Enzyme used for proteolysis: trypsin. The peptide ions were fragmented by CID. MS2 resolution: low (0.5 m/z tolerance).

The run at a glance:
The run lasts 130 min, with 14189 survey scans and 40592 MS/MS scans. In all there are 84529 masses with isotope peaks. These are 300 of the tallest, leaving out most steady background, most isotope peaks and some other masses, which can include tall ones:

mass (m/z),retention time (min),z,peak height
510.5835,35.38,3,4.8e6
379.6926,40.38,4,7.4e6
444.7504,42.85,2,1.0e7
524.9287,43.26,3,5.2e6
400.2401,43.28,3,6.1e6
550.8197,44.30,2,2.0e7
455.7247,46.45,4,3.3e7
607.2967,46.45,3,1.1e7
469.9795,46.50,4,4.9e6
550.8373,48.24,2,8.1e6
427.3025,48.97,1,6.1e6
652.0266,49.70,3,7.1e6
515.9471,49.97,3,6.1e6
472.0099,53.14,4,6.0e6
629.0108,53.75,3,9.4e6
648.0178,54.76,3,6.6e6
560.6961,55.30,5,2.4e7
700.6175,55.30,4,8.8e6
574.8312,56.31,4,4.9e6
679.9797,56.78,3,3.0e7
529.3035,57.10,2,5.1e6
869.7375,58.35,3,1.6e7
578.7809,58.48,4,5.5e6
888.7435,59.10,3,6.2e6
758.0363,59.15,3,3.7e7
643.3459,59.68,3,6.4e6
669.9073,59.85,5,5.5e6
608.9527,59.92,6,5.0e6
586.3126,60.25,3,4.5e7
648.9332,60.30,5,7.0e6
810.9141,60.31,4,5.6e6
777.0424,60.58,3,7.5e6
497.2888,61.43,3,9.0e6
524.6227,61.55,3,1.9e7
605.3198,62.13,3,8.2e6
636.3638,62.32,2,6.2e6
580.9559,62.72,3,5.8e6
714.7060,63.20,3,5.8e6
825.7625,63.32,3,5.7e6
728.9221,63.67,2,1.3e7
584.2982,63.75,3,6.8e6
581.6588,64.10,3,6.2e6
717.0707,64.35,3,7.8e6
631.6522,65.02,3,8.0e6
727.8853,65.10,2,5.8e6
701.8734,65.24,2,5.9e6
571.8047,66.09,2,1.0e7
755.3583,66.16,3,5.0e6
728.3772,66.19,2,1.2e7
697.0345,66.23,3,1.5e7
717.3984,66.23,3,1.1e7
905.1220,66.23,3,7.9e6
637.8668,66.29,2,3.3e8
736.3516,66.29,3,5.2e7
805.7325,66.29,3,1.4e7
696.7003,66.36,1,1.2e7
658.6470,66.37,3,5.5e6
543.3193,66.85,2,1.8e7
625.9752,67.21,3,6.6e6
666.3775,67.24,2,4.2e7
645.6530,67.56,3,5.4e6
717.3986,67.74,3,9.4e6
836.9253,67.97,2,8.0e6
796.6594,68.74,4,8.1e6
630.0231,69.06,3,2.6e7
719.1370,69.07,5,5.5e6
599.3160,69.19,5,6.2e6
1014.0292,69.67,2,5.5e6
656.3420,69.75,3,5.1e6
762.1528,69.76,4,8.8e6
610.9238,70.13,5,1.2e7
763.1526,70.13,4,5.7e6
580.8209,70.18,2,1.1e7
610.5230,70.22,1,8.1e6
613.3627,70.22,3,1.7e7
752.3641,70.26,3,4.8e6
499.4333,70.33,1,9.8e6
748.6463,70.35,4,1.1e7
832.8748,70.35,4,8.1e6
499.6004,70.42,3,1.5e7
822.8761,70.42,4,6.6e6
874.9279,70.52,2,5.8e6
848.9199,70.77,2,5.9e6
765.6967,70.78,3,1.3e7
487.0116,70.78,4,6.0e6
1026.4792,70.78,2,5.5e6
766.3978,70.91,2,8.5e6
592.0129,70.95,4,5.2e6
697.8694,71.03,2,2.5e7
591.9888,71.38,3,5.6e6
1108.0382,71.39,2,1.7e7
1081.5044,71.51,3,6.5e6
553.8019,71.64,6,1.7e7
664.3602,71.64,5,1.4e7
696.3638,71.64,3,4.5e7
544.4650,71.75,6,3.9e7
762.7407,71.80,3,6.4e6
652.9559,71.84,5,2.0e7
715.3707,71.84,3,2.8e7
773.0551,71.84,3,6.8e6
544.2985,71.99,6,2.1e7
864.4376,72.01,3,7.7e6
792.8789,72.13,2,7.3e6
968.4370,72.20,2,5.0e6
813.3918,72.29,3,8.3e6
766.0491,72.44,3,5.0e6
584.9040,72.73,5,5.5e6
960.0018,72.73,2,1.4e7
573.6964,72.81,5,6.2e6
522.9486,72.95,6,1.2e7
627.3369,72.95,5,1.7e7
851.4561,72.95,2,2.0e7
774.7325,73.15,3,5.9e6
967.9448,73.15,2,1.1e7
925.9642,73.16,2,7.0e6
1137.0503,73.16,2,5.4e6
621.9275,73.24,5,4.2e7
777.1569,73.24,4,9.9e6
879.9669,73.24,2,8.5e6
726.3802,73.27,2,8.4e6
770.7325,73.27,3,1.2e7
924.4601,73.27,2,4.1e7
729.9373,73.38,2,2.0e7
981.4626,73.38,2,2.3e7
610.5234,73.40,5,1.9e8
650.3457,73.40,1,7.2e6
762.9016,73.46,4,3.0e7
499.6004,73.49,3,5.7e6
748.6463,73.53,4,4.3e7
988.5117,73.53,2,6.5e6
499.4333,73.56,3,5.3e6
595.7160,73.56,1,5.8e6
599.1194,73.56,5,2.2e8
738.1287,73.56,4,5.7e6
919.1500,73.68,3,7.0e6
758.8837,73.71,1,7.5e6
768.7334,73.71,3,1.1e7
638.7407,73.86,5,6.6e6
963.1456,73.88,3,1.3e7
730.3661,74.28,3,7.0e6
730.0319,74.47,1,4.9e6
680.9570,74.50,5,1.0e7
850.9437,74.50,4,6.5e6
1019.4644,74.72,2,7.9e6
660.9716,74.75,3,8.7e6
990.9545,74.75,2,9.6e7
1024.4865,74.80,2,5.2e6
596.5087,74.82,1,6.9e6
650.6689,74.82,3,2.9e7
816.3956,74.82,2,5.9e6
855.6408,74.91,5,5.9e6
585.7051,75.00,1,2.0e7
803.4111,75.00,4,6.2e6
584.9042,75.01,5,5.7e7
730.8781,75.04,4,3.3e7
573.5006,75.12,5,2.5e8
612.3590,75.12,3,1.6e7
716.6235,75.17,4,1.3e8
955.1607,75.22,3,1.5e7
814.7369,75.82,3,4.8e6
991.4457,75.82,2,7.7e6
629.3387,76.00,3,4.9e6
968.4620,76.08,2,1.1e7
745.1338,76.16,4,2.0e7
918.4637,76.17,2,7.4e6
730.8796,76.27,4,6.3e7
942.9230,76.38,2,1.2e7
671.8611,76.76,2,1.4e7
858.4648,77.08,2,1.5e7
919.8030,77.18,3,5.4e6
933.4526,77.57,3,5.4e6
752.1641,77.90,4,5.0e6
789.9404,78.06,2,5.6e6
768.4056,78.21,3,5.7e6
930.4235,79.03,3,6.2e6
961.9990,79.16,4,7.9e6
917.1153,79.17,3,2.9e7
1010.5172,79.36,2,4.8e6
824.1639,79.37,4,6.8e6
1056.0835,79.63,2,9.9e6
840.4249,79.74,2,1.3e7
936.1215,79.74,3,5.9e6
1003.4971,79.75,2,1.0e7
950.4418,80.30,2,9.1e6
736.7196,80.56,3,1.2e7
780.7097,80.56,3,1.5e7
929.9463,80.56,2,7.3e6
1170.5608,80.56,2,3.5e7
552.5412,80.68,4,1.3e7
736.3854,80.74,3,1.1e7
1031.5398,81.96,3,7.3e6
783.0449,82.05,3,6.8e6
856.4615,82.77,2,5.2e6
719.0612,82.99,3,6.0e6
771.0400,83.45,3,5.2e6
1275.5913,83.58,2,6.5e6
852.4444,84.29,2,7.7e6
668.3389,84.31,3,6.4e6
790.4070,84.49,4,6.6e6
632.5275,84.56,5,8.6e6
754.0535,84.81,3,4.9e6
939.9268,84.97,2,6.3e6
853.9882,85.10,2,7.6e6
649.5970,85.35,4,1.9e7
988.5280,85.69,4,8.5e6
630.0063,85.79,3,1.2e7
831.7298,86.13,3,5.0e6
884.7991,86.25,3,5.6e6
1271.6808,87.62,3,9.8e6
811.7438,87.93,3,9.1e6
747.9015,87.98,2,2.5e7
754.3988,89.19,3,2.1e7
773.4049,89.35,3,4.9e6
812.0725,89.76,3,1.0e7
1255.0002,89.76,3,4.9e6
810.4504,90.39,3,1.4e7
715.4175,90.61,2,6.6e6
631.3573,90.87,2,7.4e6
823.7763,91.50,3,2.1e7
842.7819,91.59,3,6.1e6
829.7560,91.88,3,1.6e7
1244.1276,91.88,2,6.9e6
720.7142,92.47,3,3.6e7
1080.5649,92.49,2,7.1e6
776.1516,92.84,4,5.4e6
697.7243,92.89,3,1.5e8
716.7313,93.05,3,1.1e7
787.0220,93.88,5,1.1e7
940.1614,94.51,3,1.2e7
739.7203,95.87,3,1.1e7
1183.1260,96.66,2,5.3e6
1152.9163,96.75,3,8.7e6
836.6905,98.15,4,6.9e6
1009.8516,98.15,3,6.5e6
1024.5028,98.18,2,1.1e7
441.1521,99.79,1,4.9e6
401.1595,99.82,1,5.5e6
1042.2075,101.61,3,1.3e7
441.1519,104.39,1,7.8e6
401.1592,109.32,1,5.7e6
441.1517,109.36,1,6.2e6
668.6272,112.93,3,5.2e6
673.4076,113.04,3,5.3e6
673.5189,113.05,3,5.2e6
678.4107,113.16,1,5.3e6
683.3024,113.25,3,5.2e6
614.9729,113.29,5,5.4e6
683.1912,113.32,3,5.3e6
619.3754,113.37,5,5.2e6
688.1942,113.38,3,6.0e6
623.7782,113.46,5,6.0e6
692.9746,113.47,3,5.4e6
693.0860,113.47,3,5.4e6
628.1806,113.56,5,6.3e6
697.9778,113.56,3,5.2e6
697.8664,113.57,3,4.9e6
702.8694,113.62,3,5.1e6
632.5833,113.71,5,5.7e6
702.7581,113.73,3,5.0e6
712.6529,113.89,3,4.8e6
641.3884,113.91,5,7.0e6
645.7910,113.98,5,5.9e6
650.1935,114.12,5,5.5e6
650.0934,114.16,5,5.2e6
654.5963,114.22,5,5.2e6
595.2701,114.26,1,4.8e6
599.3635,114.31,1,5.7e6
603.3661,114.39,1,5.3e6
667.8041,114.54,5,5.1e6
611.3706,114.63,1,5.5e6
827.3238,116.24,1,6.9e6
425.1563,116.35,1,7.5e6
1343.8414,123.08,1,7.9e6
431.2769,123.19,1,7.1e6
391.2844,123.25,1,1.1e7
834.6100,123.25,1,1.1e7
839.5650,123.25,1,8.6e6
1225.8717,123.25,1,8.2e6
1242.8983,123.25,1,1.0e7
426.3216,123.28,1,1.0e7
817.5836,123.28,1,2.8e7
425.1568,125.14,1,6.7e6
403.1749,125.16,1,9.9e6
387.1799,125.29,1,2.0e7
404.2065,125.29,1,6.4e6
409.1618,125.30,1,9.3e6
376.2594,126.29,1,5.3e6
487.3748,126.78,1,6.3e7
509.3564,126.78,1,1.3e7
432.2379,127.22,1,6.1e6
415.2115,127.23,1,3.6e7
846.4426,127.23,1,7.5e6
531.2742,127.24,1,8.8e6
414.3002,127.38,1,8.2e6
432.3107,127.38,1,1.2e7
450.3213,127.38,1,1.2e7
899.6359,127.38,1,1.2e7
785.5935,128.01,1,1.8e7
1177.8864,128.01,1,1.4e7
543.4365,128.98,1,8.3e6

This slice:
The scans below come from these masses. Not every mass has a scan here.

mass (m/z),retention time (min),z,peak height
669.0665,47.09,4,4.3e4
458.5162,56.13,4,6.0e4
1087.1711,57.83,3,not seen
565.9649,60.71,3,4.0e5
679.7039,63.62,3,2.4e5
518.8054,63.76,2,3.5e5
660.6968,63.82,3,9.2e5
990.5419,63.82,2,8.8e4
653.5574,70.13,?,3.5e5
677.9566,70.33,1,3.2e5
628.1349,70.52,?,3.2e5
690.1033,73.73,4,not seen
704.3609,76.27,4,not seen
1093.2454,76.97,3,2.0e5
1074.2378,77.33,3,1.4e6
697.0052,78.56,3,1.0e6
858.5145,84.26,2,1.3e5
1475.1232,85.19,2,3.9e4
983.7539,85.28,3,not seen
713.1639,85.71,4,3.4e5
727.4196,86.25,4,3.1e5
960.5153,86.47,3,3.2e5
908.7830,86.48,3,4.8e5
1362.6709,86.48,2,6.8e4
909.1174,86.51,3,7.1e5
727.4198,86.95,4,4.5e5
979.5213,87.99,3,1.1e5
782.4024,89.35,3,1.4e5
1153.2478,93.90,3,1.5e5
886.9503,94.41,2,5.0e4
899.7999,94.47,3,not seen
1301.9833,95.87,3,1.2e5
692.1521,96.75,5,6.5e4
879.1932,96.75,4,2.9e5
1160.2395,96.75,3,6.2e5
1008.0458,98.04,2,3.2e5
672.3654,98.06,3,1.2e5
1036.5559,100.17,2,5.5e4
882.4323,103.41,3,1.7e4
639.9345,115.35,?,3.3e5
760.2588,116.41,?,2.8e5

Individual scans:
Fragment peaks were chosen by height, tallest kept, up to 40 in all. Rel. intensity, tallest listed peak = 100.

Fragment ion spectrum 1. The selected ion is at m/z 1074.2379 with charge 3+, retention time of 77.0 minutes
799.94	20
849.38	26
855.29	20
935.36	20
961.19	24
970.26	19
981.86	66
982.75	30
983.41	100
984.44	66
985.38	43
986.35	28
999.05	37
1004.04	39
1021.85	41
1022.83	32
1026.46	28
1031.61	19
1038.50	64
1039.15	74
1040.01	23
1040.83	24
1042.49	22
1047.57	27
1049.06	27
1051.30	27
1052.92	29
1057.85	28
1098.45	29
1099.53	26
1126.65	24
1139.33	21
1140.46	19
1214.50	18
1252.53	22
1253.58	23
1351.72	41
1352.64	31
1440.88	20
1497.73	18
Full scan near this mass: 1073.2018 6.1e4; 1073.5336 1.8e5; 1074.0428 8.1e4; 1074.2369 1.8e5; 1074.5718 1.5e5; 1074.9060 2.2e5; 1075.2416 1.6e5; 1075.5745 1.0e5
Ion assignments: no ion series assigned
First choice: none found

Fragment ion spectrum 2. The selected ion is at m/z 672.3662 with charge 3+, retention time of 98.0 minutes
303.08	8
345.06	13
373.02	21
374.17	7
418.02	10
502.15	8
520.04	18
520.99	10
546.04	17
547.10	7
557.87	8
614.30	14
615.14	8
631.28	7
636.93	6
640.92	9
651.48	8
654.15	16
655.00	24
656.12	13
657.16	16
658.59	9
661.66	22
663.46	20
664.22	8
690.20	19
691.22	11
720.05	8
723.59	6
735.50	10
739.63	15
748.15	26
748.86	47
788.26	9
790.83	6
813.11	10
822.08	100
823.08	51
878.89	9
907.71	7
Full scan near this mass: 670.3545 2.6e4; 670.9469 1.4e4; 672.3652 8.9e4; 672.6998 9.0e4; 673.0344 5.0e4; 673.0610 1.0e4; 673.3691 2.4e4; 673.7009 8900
Ion assignments: 822.08 = y14 2+; 748.86 = y13 2+; 373.02 = b4; 663.46 = y11 2+; 690.20 = b7; 520.04 = b5; 546.04 = y4; 657.16 = y5-H2O; 614.30 = b12 2+; 345.06 = a4; 735.50 = b14 2+; 418.02 = y3; 878.89 = y15 2+; 788.26 = y6; 303.08 = y2; 720.05 = y12 2+; 502.15 = b5-H2O; 557.87 = b11 2+; 547.10 = y4 13C; 374.17 = b4 13C
First choice: DSGLFGIPLTILLEQDQR
Match probability: 0.99

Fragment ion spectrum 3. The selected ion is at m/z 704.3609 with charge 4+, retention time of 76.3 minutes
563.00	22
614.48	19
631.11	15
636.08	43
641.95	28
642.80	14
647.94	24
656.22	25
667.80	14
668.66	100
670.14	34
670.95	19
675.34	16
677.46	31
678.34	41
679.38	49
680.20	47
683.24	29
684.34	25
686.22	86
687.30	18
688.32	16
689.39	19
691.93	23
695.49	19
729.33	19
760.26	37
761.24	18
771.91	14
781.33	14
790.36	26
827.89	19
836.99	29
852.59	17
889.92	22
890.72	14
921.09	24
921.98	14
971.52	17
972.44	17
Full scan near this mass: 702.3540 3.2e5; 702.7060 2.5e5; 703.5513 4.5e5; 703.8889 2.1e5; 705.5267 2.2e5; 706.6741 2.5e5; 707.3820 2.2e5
Ion assignments: no ion series assigned
First choice: unassigned

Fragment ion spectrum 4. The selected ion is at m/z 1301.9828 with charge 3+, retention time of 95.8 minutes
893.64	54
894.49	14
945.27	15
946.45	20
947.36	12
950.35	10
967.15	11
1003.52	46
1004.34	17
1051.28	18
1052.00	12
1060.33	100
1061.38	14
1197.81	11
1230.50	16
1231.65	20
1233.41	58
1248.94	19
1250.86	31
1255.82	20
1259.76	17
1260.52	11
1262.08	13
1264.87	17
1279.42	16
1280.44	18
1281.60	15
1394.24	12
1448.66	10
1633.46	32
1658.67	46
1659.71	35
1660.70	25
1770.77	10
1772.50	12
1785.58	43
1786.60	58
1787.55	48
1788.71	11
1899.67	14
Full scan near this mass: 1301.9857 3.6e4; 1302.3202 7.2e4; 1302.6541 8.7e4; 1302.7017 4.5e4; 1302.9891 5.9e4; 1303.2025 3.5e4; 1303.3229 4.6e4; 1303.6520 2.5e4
Ion assignments: 1060.33 = b19 2+; 1233.41 = b10; 1786.60 = y15 13C; 893.64 = y15 2+; 1003.52 = b18 2+; 1785.58 = y15; 1255.82 = b22 2+; 1279.42 = y11 or y23 2+; 1770.77 = b31 2+
First choice: (cam)-HLEEPLSLQELDTSSGVLLPFFDPDTNIVYLC(cam)GK
Match probability: 0.25
Other contenders: H(cam)LEEPLSLQELDTSSGVLLPFFDPDTNIVYLC(cam)GK - 0.05
The site of the modification is ambiguous.

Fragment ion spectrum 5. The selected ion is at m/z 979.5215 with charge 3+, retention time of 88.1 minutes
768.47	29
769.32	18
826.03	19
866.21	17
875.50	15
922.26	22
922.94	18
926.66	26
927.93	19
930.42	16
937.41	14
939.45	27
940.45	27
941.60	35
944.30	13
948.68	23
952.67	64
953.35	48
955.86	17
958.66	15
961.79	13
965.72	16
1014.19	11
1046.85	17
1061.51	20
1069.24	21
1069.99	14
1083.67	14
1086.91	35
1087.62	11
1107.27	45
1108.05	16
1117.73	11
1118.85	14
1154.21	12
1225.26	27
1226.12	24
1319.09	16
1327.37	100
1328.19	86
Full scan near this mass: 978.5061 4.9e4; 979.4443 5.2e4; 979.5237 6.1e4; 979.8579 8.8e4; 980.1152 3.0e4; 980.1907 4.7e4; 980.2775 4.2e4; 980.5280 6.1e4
Ion assignments: 1327.37 = y26 2+; 768.47 = y15 2+; 1225.26 = y24 2+; 826.03 = y16 2+; 875.50 = y17 2+; 1117.73 = y21 2+
First choice: (cam)-IIGFGSALLEEVDPNPANFVGAGIIHTK
Match probability: 0.25

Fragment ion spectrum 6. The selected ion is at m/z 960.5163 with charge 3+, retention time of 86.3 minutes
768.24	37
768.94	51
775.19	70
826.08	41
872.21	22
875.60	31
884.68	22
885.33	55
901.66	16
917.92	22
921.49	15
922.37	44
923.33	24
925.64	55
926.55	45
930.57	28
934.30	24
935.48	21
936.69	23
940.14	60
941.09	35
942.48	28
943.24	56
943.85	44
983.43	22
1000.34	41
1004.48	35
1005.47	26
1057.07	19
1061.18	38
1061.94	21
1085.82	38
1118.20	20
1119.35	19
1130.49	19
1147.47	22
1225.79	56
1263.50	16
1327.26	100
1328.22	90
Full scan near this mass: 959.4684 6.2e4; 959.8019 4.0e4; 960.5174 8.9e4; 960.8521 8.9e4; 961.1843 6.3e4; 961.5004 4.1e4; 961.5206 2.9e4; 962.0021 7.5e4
Ion assignments: 1327.26 = y26 2+; 940.14 = y18 2+; 885.33 = y26 3+; 826.08 = y16 2+; 1061.18 = y20 2+; 768.24 = y15 2+; 1004.48 = y19 2+; 875.60 = y17 2+; 1130.49 = b11
First choice: IIGFGSALLEEVDPNPANFVGAGIIHTK
Match probability: 0.90

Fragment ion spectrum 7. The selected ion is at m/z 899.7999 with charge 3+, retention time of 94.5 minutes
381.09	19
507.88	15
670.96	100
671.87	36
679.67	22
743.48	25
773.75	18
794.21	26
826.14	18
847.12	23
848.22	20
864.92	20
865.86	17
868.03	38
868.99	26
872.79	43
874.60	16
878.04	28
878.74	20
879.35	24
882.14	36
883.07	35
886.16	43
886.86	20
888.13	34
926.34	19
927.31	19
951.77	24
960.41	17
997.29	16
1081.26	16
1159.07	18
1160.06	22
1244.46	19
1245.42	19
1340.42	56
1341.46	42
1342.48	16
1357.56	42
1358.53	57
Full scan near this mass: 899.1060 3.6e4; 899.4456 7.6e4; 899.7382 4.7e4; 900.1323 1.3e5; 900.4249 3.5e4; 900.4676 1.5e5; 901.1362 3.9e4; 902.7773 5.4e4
Ion assignments: no ion series assigned
First choice: no confident match

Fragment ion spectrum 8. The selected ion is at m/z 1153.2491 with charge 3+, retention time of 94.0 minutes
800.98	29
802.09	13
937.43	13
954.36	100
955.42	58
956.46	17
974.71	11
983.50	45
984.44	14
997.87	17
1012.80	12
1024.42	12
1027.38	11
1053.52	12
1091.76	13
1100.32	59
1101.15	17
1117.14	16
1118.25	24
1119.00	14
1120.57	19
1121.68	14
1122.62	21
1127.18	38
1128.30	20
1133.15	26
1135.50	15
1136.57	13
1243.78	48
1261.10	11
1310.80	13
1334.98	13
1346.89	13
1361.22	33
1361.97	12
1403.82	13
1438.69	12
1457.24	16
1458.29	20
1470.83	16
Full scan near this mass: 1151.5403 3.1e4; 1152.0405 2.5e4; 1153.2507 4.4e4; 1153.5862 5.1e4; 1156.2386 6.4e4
Ion assignments: 954.36 = y9; 955.42 = y9 13C; 800.98 = y15 2+; 1122.62 = y11-H2O; 1053.52 = y10; 1261.10 = y24 2+
First choice: AATAPLLEAVDNLSAFASNPEFSSVPAQISPEGR selected as M+1
Match probability: 0.35
Other contenders: AATAPLLEAVDN(deam)LSAFASNPEFSSVPAQISPEGR - 0.15; AATAPLLEAVDNLSAFASN(deam)PEFSSVPAQISPEGR - 0.05

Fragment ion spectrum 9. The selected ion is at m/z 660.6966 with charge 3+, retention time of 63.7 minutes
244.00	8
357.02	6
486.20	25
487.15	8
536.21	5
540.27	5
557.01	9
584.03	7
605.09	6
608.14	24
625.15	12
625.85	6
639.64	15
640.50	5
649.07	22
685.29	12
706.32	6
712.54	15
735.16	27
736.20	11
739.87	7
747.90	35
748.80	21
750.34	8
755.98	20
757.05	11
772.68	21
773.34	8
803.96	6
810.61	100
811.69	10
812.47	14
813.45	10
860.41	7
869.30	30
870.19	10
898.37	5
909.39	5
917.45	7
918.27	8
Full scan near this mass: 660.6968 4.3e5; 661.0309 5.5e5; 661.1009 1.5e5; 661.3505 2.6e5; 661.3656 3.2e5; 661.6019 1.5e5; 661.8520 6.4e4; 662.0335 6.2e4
Ion assignments: 747.90 = b13 2+; 869.30 = y15 2+; 486.20 = y4; 755.98 = y13 2+; 712.54 = b12 2+; 812.47 = y14 2+; 685.29 = y6; 557.01 = y5; 487.15 = y4 13C; 917.45 = b16 2+; 706.32 = y12 2+; 357.02 = b3; 909.39 = b8; 540.27 = y5-NH3
First choice: DQLIVNLLKEEQAPQNK
Match probability: 0.99

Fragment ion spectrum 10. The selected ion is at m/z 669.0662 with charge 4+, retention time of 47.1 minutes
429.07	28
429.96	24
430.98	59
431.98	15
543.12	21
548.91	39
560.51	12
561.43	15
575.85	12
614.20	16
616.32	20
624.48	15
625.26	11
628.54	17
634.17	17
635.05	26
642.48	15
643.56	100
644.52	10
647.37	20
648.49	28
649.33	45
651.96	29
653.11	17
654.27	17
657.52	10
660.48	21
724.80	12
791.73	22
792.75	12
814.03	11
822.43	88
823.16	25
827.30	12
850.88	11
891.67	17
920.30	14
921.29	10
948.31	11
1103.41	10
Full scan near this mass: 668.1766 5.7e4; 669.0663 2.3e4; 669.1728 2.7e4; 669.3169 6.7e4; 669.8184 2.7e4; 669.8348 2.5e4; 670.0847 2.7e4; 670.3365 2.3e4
Ion assignments: 430.98 = y4; 647.37 = y6; 431.98 = y4 13C; 948.31 = y9; 850.88 = y15 2+; 814.03 = b12 2+; 1103.41 = b8-NH3
First choice: YHNRDTWFQLQHVDADSEVQGK
Match probability: 0.90

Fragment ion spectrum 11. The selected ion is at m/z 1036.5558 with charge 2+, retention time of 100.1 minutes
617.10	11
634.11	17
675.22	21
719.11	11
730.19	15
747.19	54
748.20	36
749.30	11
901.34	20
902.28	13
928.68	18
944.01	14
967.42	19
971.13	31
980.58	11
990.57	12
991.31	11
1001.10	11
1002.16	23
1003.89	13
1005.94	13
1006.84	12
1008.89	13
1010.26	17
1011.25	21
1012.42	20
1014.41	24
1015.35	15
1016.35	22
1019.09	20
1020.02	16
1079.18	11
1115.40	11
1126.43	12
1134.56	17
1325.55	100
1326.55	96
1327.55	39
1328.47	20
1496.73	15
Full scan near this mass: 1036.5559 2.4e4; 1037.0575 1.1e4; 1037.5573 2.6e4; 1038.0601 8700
Ion assignments: 1325.55 = y11; 1326.55 = y11 13C; 747.19 = b7; 1014.41 = y8; 675.22 = y5; 901.34 = y7; 634.11 = b6; 1015.35 = y8 13C; 902.28 = y7 13C; 1115.40 = y9
First choice: (cam)-DSGLFGIPLTILLEQDQR
Match probability: 0.30

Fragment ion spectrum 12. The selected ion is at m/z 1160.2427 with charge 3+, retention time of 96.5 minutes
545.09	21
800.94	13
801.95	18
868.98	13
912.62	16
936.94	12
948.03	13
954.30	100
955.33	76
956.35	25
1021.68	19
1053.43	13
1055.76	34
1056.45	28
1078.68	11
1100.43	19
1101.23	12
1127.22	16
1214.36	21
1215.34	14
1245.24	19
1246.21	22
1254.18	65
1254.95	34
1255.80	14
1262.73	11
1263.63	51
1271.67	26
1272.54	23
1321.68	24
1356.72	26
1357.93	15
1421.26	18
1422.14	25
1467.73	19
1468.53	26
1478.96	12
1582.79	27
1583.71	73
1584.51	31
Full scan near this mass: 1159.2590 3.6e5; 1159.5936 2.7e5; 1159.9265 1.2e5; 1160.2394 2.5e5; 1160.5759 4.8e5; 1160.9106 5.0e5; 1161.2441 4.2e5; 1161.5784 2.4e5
Ion assignments: 954.30 = y9; 955.33 = y9 13C; 1254.18 = b25-H2O 2+; 1582.79 = y30 2+; 1356.72 = y26 2+; 1271.67 = y24 2+; 1468.53 = y28-H2O 2+; 545.09 = y5; 1214.36 = y23 2+; 1467.73 = b29 2+; 1100.43 = y21 2+; 1021.68 = y19 2+; 1421.26 = y27 2+; 912.62 = y17 2+; 948.03 = y18 2+; 1053.43 = y10; 868.98 = y16 2+
First choice: AATAPLLEAVDNLSAFASNPEFSSVPAQISPEGR plus a sodium ion in place of a proton (+21.982 Da), site not determined
Match probability: 0.40

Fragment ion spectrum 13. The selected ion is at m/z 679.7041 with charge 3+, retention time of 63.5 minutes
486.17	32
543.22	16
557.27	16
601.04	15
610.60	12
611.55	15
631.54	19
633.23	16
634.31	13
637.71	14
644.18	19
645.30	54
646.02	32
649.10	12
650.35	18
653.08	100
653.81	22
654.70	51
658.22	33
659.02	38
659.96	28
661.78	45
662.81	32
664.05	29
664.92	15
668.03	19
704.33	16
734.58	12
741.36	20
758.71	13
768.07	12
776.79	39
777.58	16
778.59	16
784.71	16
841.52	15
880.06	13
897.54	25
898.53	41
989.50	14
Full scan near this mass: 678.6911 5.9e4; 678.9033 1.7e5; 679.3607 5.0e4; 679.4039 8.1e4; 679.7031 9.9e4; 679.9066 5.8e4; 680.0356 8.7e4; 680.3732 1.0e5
Ion assignments: 776.79 = b13 2+; 486.17 = y4; 897.54 = y15 2+; 741.36 = b12 2+; 668.03 = b11-H2O 2+; 557.27 = y5; 784.71 = y13 2+
First choice: DQLIVNLLKEE(cam)QAPQNK
Match probability: 0.15
Other contenders: DQLIVNLLKE(cam)EQAPQNK - 0.15; DQLIVNLLK(cam)EEQAPQNK - 0.10
The site of the modification is ambiguous.

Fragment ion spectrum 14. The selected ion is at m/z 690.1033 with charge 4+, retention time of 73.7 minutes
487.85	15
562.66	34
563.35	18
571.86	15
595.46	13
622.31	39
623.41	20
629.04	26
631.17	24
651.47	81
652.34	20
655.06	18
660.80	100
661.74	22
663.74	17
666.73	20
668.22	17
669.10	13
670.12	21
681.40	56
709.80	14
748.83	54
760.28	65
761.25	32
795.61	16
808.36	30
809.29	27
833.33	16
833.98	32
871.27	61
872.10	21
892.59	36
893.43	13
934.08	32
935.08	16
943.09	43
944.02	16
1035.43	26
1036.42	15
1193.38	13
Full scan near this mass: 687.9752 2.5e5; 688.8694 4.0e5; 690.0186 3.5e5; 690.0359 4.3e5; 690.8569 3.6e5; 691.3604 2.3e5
Ion assignments: 760.28 = y6; 871.27 = b22 3+ or y22 3+; 943.09 = b16 2+; 892.59 = b15 2+; 761.25 = y6 13C; 934.08 = b16-H2O 2+; 808.36 = b13 2+; 631.17 = y5; 655.06 = y17 3+; 571.86 = y10 2+ or b14 3+; 487.85 = y8 2+; 709.80 = b18 3+; 595.46 = b15 3+; 1193.38 = b20 2+
First choice: FYQDLKDRDVTFSPATIEEELIK
Match probability: 0.90

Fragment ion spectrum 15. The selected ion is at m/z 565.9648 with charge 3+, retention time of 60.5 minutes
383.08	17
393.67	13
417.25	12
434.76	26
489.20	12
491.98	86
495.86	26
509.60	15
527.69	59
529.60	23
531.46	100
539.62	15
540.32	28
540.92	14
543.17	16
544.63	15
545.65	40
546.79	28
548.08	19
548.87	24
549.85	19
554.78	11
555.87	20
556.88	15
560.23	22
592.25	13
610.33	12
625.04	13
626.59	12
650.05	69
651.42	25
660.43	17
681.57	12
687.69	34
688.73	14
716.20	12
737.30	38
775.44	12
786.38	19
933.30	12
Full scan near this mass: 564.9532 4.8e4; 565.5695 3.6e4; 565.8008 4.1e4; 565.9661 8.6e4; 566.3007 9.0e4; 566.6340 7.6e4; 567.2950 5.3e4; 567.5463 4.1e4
Ion assignments: 650.05 = y5; 527.69 = y14 3+; 560.23 = prec-H2O 3+; 786.38 = b8; 393.67 = b8 2+; 775.44 = b14 2+; 933.30 = b9
First choice: DSSREPGGFLSFLRK
Match probability: 0.90

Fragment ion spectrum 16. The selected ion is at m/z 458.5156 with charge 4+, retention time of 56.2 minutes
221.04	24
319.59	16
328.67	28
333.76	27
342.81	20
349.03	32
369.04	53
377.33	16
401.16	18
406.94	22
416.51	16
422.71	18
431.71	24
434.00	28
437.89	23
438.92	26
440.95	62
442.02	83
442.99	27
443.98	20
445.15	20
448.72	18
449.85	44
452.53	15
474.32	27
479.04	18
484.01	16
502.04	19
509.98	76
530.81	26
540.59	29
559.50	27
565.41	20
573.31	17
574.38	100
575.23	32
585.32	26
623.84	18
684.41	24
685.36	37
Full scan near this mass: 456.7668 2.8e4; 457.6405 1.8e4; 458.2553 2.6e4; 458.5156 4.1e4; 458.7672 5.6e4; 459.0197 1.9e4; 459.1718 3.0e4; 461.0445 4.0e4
Ion assignments: 574.38 = y10 2+; 509.98 = y9 2+; 449.85 = y12 3+; 685.36 = b12 2+; 349.03 = y3; 474.32 = y8 2+; 585.32 = b5; 684.41 = b6; 342.81 = b6 2+; 623.84 = y11 2+
First choice: LDRVTVEAFKPLLSSR
Match probability: 0.99

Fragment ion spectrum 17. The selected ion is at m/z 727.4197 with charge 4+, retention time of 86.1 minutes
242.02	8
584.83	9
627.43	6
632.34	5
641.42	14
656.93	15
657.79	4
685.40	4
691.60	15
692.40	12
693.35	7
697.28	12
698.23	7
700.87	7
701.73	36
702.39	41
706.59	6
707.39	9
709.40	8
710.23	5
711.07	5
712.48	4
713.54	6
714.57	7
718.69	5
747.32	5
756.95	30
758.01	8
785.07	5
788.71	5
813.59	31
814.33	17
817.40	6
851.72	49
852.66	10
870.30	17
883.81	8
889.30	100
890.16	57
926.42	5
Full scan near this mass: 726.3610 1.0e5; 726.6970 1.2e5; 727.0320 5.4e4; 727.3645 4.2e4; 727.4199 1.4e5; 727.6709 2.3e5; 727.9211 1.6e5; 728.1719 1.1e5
Ion assignments: 889.30 = y23 3+; 851.72 = y22 3+; 813.59 = y14 2+; 756.95 = y13 2+; 870.30 = y15 2+; 656.93 = y17 3+ or y11 2+; 641.42 = b11 2+; 584.83 = b10 2+; 707.39 = b18 3+; 242.02 = b2
First choice: LQILSLRDNDLISLPKE(cam)IGELTQLK
Match probability: 0.15
Other contenders: LQILSLRDNDLISLPK(cam)EIGELTQLK - 0.10; LQILSLRDNDLISLPKEIGE(cam)LTQLK - 0.10
The site of the modification is ambiguous.

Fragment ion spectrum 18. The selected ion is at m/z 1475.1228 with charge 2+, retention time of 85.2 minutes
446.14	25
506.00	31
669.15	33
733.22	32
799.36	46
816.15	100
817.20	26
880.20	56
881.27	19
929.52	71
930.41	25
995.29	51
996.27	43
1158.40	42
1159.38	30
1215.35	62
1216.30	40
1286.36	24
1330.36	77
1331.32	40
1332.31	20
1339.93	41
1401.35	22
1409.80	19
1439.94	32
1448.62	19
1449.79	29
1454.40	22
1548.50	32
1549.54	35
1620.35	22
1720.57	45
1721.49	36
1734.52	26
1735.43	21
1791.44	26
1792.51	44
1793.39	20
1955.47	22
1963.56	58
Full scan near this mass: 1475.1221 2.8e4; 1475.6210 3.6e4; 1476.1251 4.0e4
Ion assignments: 816.15 = b6; 1330.36 = y12; 929.52 = b7; 1215.35 = y11; 1963.56 = y19; 880.20 = y8; 995.29 = y9; 1720.57 = y16; 1158.40 = b10 or y10; 1339.93 = y25 2+; 1331.32 = y12 13C; 1216.30 = y11 13C; 1721.49 = y16 13C; 1549.54 = y14 13C; 669.15 = b5; 733.22 = y7; 1548.50 = y14; 506.00 = b4; 817.20 = b6 13C; 1734.52 = b16; 1791.44 = y17; 930.41 = b7 13C; 446.14 = y4; 1286.36 = b12; 1401.35 = b13; 1454.40 = b14-H2O; 1735.43 = b16 13C; 881.27 = y8 13C
First choice: (cam)-LTYAYFIGGDAGDAFDGYDFGDDPSDK
Match probability: 0.65

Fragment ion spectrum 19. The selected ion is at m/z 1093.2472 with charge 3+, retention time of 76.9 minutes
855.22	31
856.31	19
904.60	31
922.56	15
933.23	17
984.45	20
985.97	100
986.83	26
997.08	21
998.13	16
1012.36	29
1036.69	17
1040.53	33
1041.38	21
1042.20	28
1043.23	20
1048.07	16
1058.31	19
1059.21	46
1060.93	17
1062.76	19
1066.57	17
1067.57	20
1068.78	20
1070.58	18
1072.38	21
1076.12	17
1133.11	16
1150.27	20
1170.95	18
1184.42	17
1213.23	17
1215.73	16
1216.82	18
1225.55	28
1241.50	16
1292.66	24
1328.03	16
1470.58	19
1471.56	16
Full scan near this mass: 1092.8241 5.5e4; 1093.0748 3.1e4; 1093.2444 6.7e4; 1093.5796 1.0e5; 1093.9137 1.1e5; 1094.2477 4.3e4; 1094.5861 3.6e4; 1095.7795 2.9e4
Ion assignments: 855.22 = b15 2+ or y7; 904.60 = b16 2+; 997.08 = b18 2+; 1067.57 = y9-H2O; 1470.58 = y13; 933.23 = b17 2+; 1184.42 = y10; 1048.07 = b19 2+; 1471.56 = y13 13C
First choice: (cam)-KNIILEEGKEILVGDVGQTVDDPYTTFVK
Match probability: 0.25

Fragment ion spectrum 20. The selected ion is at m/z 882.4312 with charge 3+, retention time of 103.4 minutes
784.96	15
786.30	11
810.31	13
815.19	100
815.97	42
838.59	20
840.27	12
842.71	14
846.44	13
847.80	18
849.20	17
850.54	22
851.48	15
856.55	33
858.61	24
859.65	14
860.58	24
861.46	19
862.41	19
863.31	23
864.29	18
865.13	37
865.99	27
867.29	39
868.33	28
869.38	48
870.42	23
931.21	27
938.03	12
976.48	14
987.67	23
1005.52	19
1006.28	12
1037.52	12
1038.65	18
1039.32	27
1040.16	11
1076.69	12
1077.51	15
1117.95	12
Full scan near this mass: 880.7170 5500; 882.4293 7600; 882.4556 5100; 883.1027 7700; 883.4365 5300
Ion assignments: 815.19 = y21 3+; 931.21 = y16 2+; 987.67 = y17 2+
First choice: SDPLC(cam)VLLQDVGGAWAELC(cam)RTER
Match probability: 0.60

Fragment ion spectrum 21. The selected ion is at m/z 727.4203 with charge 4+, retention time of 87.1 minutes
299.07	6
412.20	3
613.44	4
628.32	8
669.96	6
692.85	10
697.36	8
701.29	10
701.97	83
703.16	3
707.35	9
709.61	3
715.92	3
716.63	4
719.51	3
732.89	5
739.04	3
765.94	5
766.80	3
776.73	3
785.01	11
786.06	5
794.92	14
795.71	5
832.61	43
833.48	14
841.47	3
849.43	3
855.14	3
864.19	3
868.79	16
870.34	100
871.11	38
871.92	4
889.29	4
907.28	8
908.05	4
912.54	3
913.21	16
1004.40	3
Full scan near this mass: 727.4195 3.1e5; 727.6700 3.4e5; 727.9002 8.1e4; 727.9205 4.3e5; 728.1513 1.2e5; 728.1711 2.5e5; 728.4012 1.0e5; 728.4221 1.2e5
Ion assignments: 870.34 = y23 3+; 832.61 = y22 3+ or y15-H2O 2+; 913.21 = y24 3+; 794.92 = y21 3+; 785.01 = y14 2+; 701.29 = b18-H2O 3+; 707.35 = b6-H2O or b18 3+; 697.36 = a6; 628.32 = y11 2+; 299.07 = b2; 613.44 = b10 2+; 412.20 = b3; 841.47 = y15 2+
First choice: (cam)-LQILSLRDNDLISLPKEIGELTQLK
Match probability: 0.35

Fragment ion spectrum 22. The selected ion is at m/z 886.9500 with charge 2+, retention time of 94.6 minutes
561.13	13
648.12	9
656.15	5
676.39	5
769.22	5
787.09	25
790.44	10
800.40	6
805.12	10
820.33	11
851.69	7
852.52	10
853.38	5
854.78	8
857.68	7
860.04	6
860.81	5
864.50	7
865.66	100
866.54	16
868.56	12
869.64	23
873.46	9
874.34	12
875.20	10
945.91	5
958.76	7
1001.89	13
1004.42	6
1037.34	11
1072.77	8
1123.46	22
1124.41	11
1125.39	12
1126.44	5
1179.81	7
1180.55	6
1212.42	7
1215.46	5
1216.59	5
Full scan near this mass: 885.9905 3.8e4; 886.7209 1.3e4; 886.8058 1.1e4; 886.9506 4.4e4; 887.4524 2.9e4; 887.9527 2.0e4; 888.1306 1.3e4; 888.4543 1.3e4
Ion assignments: 561.13 = y5; 1125.39 = b10; 648.12 = y6; 1212.42 = b11; 1004.42 = y9; 656.15 = b6; 1126.44 = b10 13C; 769.22 = b7
First choice: (cam)-DAILDALENLSGDELK
Match probability: 0.35

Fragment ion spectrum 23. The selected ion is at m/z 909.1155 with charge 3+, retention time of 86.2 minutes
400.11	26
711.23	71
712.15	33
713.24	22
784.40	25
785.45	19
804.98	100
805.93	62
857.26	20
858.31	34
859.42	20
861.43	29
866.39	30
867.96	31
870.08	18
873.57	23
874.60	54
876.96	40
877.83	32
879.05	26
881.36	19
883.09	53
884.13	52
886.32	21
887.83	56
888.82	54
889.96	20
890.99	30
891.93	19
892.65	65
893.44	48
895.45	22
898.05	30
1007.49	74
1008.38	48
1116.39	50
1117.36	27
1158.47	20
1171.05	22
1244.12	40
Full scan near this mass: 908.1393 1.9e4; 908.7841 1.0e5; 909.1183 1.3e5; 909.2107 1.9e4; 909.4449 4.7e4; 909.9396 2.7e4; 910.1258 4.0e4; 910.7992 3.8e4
Ion assignments: no ion series assigned
First choice: no peptide assigned

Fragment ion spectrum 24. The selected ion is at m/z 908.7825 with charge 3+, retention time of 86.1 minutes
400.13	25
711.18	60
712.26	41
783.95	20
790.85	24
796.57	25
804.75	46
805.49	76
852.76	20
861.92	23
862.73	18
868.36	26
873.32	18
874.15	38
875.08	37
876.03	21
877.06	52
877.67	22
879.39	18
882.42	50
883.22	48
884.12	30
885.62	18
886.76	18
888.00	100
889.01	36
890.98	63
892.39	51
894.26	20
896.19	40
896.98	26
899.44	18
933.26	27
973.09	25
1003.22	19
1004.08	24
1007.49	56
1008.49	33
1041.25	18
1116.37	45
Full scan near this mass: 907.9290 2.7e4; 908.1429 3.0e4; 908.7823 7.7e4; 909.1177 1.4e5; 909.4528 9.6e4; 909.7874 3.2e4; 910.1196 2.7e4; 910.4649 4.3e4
Ion assignments: 711.18 = y6; 1007.49 = b17 2+; 877.06 = b15 2+; 804.75 = y14 2+; 1116.37 = b9; 874.15 = b7; 400.13 = y3; 861.92 = y15 2+; 1003.22 = b8; 1041.25 = y18 2+
First choice: MYSYVTEELPQLINANFPVDPQR
Match probability: 0.90

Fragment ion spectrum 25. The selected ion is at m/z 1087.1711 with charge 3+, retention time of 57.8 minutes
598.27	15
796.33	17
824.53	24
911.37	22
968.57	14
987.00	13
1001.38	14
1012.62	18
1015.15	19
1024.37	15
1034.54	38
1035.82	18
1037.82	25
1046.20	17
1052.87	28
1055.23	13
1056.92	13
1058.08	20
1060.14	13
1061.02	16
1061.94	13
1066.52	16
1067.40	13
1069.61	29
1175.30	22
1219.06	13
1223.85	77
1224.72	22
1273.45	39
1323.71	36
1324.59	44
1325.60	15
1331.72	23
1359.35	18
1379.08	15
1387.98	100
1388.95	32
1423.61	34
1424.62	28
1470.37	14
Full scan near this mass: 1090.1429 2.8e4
Ion assignments: 1387.98 = y27 2+; 1223.85 = y23 2+; 1273.45 = y24 2+; 1323.71 = y25 2+; 1423.61 = y28 2+; 824.53 = y8; 1331.72 = b26 2+; 1175.30 = b23 2+; 911.37 = y9; 1058.08 = y20 2+; 1359.35 = y26 2+; 796.33 = b9-H2O; 598.27 = y6; 1024.37 = b21 2+; 987.00 = y29 3+
First choice: AETLAGATVDDTDGSSGTRELWDSPEPASAPR
Match probability: 0.90

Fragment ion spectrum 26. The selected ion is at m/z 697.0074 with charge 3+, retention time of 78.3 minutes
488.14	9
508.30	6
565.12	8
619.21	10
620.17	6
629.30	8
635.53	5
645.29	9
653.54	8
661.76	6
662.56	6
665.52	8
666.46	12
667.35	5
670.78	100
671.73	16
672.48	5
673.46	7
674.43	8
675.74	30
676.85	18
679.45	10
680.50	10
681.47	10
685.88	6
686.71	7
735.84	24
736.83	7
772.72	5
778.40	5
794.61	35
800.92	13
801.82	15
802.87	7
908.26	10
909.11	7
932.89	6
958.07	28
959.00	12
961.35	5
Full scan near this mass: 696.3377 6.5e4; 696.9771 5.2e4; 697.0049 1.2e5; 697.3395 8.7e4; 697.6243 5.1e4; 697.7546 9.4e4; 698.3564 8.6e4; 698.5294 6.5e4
Ion assignments: 958.07 = b17 2+; 735.84 = b13 2+; 801.82 = b14 2+; 619.21 = y5; 908.26 = b16 2+; 488.14 = y4; 645.29 = b5; 565.12 = b10 2+; 629.30 = b11 2+; 508.30 = b9 2+; 961.35 = y8
First choice: (cam)-GHYTEGAELIENVMDVVR
Match probability: 0.60
Other contenders: GH(cam)YTEGAELIENVMDVVR - 0.10
The site of the modification is ambiguous.

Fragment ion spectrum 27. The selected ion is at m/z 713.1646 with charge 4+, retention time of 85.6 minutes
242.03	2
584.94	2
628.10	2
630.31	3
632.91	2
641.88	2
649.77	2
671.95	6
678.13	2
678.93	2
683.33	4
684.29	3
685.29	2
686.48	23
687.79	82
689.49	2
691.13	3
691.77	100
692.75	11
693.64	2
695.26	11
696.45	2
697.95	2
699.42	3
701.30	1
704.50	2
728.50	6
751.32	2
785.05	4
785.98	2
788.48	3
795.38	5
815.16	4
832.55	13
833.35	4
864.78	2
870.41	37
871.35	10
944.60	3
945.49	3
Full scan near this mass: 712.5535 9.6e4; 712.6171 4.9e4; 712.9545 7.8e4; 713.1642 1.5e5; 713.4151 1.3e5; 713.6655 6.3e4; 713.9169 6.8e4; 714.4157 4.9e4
Ion assignments: 870.41 = y23 3+; 832.55 = y15-H2O 2+ or y22 3+; 728.50 = y13 2+; 785.05 = y14 2+; 788.48 = y7; 584.94 = b10 2+
First choice: LQILSLRDNDLISLPKEIGELTQLK
Match probability: 0.90

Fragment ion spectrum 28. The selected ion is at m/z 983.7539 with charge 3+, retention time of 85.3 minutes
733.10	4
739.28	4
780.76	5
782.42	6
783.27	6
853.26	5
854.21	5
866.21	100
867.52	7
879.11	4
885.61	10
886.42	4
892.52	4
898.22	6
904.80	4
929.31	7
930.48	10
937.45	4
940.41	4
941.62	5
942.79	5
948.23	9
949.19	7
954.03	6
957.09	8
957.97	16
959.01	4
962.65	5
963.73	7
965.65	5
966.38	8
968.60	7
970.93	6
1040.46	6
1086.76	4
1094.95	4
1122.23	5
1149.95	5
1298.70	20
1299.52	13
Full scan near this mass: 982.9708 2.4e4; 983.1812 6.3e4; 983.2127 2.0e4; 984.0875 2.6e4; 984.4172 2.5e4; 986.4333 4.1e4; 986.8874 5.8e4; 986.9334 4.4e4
Ion assignments: no ion series assigned
First choice: no peptide assigned

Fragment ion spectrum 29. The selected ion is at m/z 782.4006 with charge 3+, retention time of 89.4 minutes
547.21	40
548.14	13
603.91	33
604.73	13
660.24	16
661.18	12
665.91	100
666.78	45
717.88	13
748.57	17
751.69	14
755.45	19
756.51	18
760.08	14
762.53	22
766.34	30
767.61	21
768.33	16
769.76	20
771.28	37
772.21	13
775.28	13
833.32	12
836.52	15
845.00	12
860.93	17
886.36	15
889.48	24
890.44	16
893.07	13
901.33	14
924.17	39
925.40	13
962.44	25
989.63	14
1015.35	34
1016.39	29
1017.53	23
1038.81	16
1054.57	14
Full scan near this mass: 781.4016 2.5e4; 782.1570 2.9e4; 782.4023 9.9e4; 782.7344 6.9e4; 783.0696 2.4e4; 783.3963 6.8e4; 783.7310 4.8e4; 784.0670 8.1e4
Ion assignments: 665.91 = y11 2+; 1015.35 = b8; 660.24 = b5; 886.36 = b7; 775.28 = y6
First choice: (cam)-LLC(cam)ESLLEPGC(cam)QLESLWIK
Match probability: 0.35

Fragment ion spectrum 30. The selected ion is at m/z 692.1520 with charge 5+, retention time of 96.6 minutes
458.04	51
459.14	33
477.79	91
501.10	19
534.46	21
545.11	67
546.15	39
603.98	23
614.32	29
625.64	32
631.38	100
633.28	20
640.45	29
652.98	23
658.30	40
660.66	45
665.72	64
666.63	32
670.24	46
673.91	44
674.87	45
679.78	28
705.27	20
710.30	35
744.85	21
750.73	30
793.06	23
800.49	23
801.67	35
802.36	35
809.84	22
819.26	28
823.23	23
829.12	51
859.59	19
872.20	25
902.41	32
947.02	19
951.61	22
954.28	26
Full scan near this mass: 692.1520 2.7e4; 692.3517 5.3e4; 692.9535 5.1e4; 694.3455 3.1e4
Ion assignments: 477.79 = y9 2+; 545.11 = y5; 458.04 = y4; 658.30 = y6; 614.32 = y12 2+; 819.26 = b17-H2O 2+; 954.28 = y9; 872.20 = b18 2+
First choice: AATAPLLEAVDNLSAFASNPEFSSVPAQISPEGR
Match probability: 0.60

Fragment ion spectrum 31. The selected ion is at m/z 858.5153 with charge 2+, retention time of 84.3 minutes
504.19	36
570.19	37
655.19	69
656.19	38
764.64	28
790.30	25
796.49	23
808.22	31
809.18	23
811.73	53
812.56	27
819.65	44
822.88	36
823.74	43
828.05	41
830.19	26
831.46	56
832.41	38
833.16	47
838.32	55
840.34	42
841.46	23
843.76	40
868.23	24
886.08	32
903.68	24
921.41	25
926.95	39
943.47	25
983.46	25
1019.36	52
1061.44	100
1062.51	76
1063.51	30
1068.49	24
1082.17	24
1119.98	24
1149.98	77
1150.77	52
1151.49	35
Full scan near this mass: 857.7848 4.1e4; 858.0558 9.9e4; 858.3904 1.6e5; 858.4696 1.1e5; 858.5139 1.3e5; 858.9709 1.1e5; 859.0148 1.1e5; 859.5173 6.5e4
Ion assignments: 570.19 = y5; 943.47 = y8; 796.49 = y7
First choice: (cam)-NVNIFKFIIPNIVK
Match probability: 0.25
Other contenders: RVSTGPGPPGRIRPLR - 0.15
Another sequence also explains some of the peaks.

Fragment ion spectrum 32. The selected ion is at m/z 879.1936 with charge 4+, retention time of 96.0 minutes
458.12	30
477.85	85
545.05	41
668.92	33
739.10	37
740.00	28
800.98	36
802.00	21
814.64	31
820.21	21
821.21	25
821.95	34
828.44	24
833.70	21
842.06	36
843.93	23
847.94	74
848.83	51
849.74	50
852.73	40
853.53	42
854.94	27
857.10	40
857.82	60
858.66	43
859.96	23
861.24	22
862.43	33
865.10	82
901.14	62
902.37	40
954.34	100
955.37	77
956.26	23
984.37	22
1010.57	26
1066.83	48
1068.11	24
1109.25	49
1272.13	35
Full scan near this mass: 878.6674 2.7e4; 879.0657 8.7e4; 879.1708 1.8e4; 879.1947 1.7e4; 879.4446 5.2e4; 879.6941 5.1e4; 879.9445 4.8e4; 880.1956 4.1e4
Ion assignments: no ion series assigned
First choice: none found

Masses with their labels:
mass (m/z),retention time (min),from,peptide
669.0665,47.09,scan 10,YHNRDTWFQLQHVDADSEVQGK
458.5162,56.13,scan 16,LDRVTVEAFKPLLSSR
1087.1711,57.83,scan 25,AETLAGATVDDTDGSSGTRELWDSPEPASAPR
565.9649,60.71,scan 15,DSSREPGGFLSFLRK
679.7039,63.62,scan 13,DQLIVNLLKEE(cam)QAPQNK (only a guess)
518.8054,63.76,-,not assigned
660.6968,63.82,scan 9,DQLIVNLLKEEQAPQNK
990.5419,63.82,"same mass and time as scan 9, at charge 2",DQLIVNLLKEEQAPQNK
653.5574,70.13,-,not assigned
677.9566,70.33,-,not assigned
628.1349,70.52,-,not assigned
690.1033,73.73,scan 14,FYQDLKDRDVTFSPATIEEELIK
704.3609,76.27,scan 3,not assigned
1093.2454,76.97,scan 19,(cam)-KNIILEEGKEILVGDVGQTVDDPYTTFVK (only a guess)
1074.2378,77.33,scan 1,not assigned
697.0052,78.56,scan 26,(cam)-GHYTEGAELIENVMDVVR (uncertain)
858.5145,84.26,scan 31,(cam)-NVNIFKFIIPNIVK (only a guess)
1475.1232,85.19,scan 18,(cam)-LTYAYFIGGDAGDAFDGYDFGDDPSDK (uncertain)
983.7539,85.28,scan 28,not assigned
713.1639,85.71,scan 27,LQILSLRDNDLISLPKEIGELTQLK
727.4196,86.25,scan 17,LQILSLRDNDLISLPKE(cam)IGELTQLK (only a guess)
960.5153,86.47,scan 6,IIGFGSALLEEVDPNPANFVGAGIIHTK
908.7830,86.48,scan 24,MYSYVTEELPQLINANFPVDPQR
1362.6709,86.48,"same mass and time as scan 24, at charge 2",MYSYVTEELPQLINANFPVDPQR
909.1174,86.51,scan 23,not assigned
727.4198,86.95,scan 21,(cam)-LQILSLRDNDLISLPKEIGELTQLK (only a guess)
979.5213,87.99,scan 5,(cam)-IIGFGSALLEEVDPNPANFVGAGIIHTK (only a guess)
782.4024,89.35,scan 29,(cam)-LLC(cam)ESLLEPGC(cam)QLESLWIK (only a guess)
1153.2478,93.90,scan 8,AATAPLLEAVDNLSAFASNPEFSSVPAQISPEGR selected as M+1 (only a guess)
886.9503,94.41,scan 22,(cam)-DAILDALENLSGDELK (only a guess)
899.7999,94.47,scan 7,not assigned
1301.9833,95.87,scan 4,(cam)-HLEEPLSLQELDTSSGVLLPFFDPDTNIVYLC(cam)GK (only a guess)
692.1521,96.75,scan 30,AATAPLLEAVDNLSAFASNPEFSSVPAQISPEGR (uncertain)
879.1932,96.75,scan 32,not assigned
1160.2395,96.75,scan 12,"AATAPLLEAVDNLSAFASNPEFSSVPAQISPEGR, carrying a sodium ion in place of a proton (+21.982 Da) at an undetermined site (only a guess)"
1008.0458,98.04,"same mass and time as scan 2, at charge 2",DSGLFGIPLTILLEQDQR
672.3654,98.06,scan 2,DSGLFGIPLTILLEQDQR
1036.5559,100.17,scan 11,(cam)-DSGLFGIPLTILLEQDQR (only a guess)
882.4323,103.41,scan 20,SDPLC(cam)VLLQDVGGAWAELC(cam)RTER (uncertain)
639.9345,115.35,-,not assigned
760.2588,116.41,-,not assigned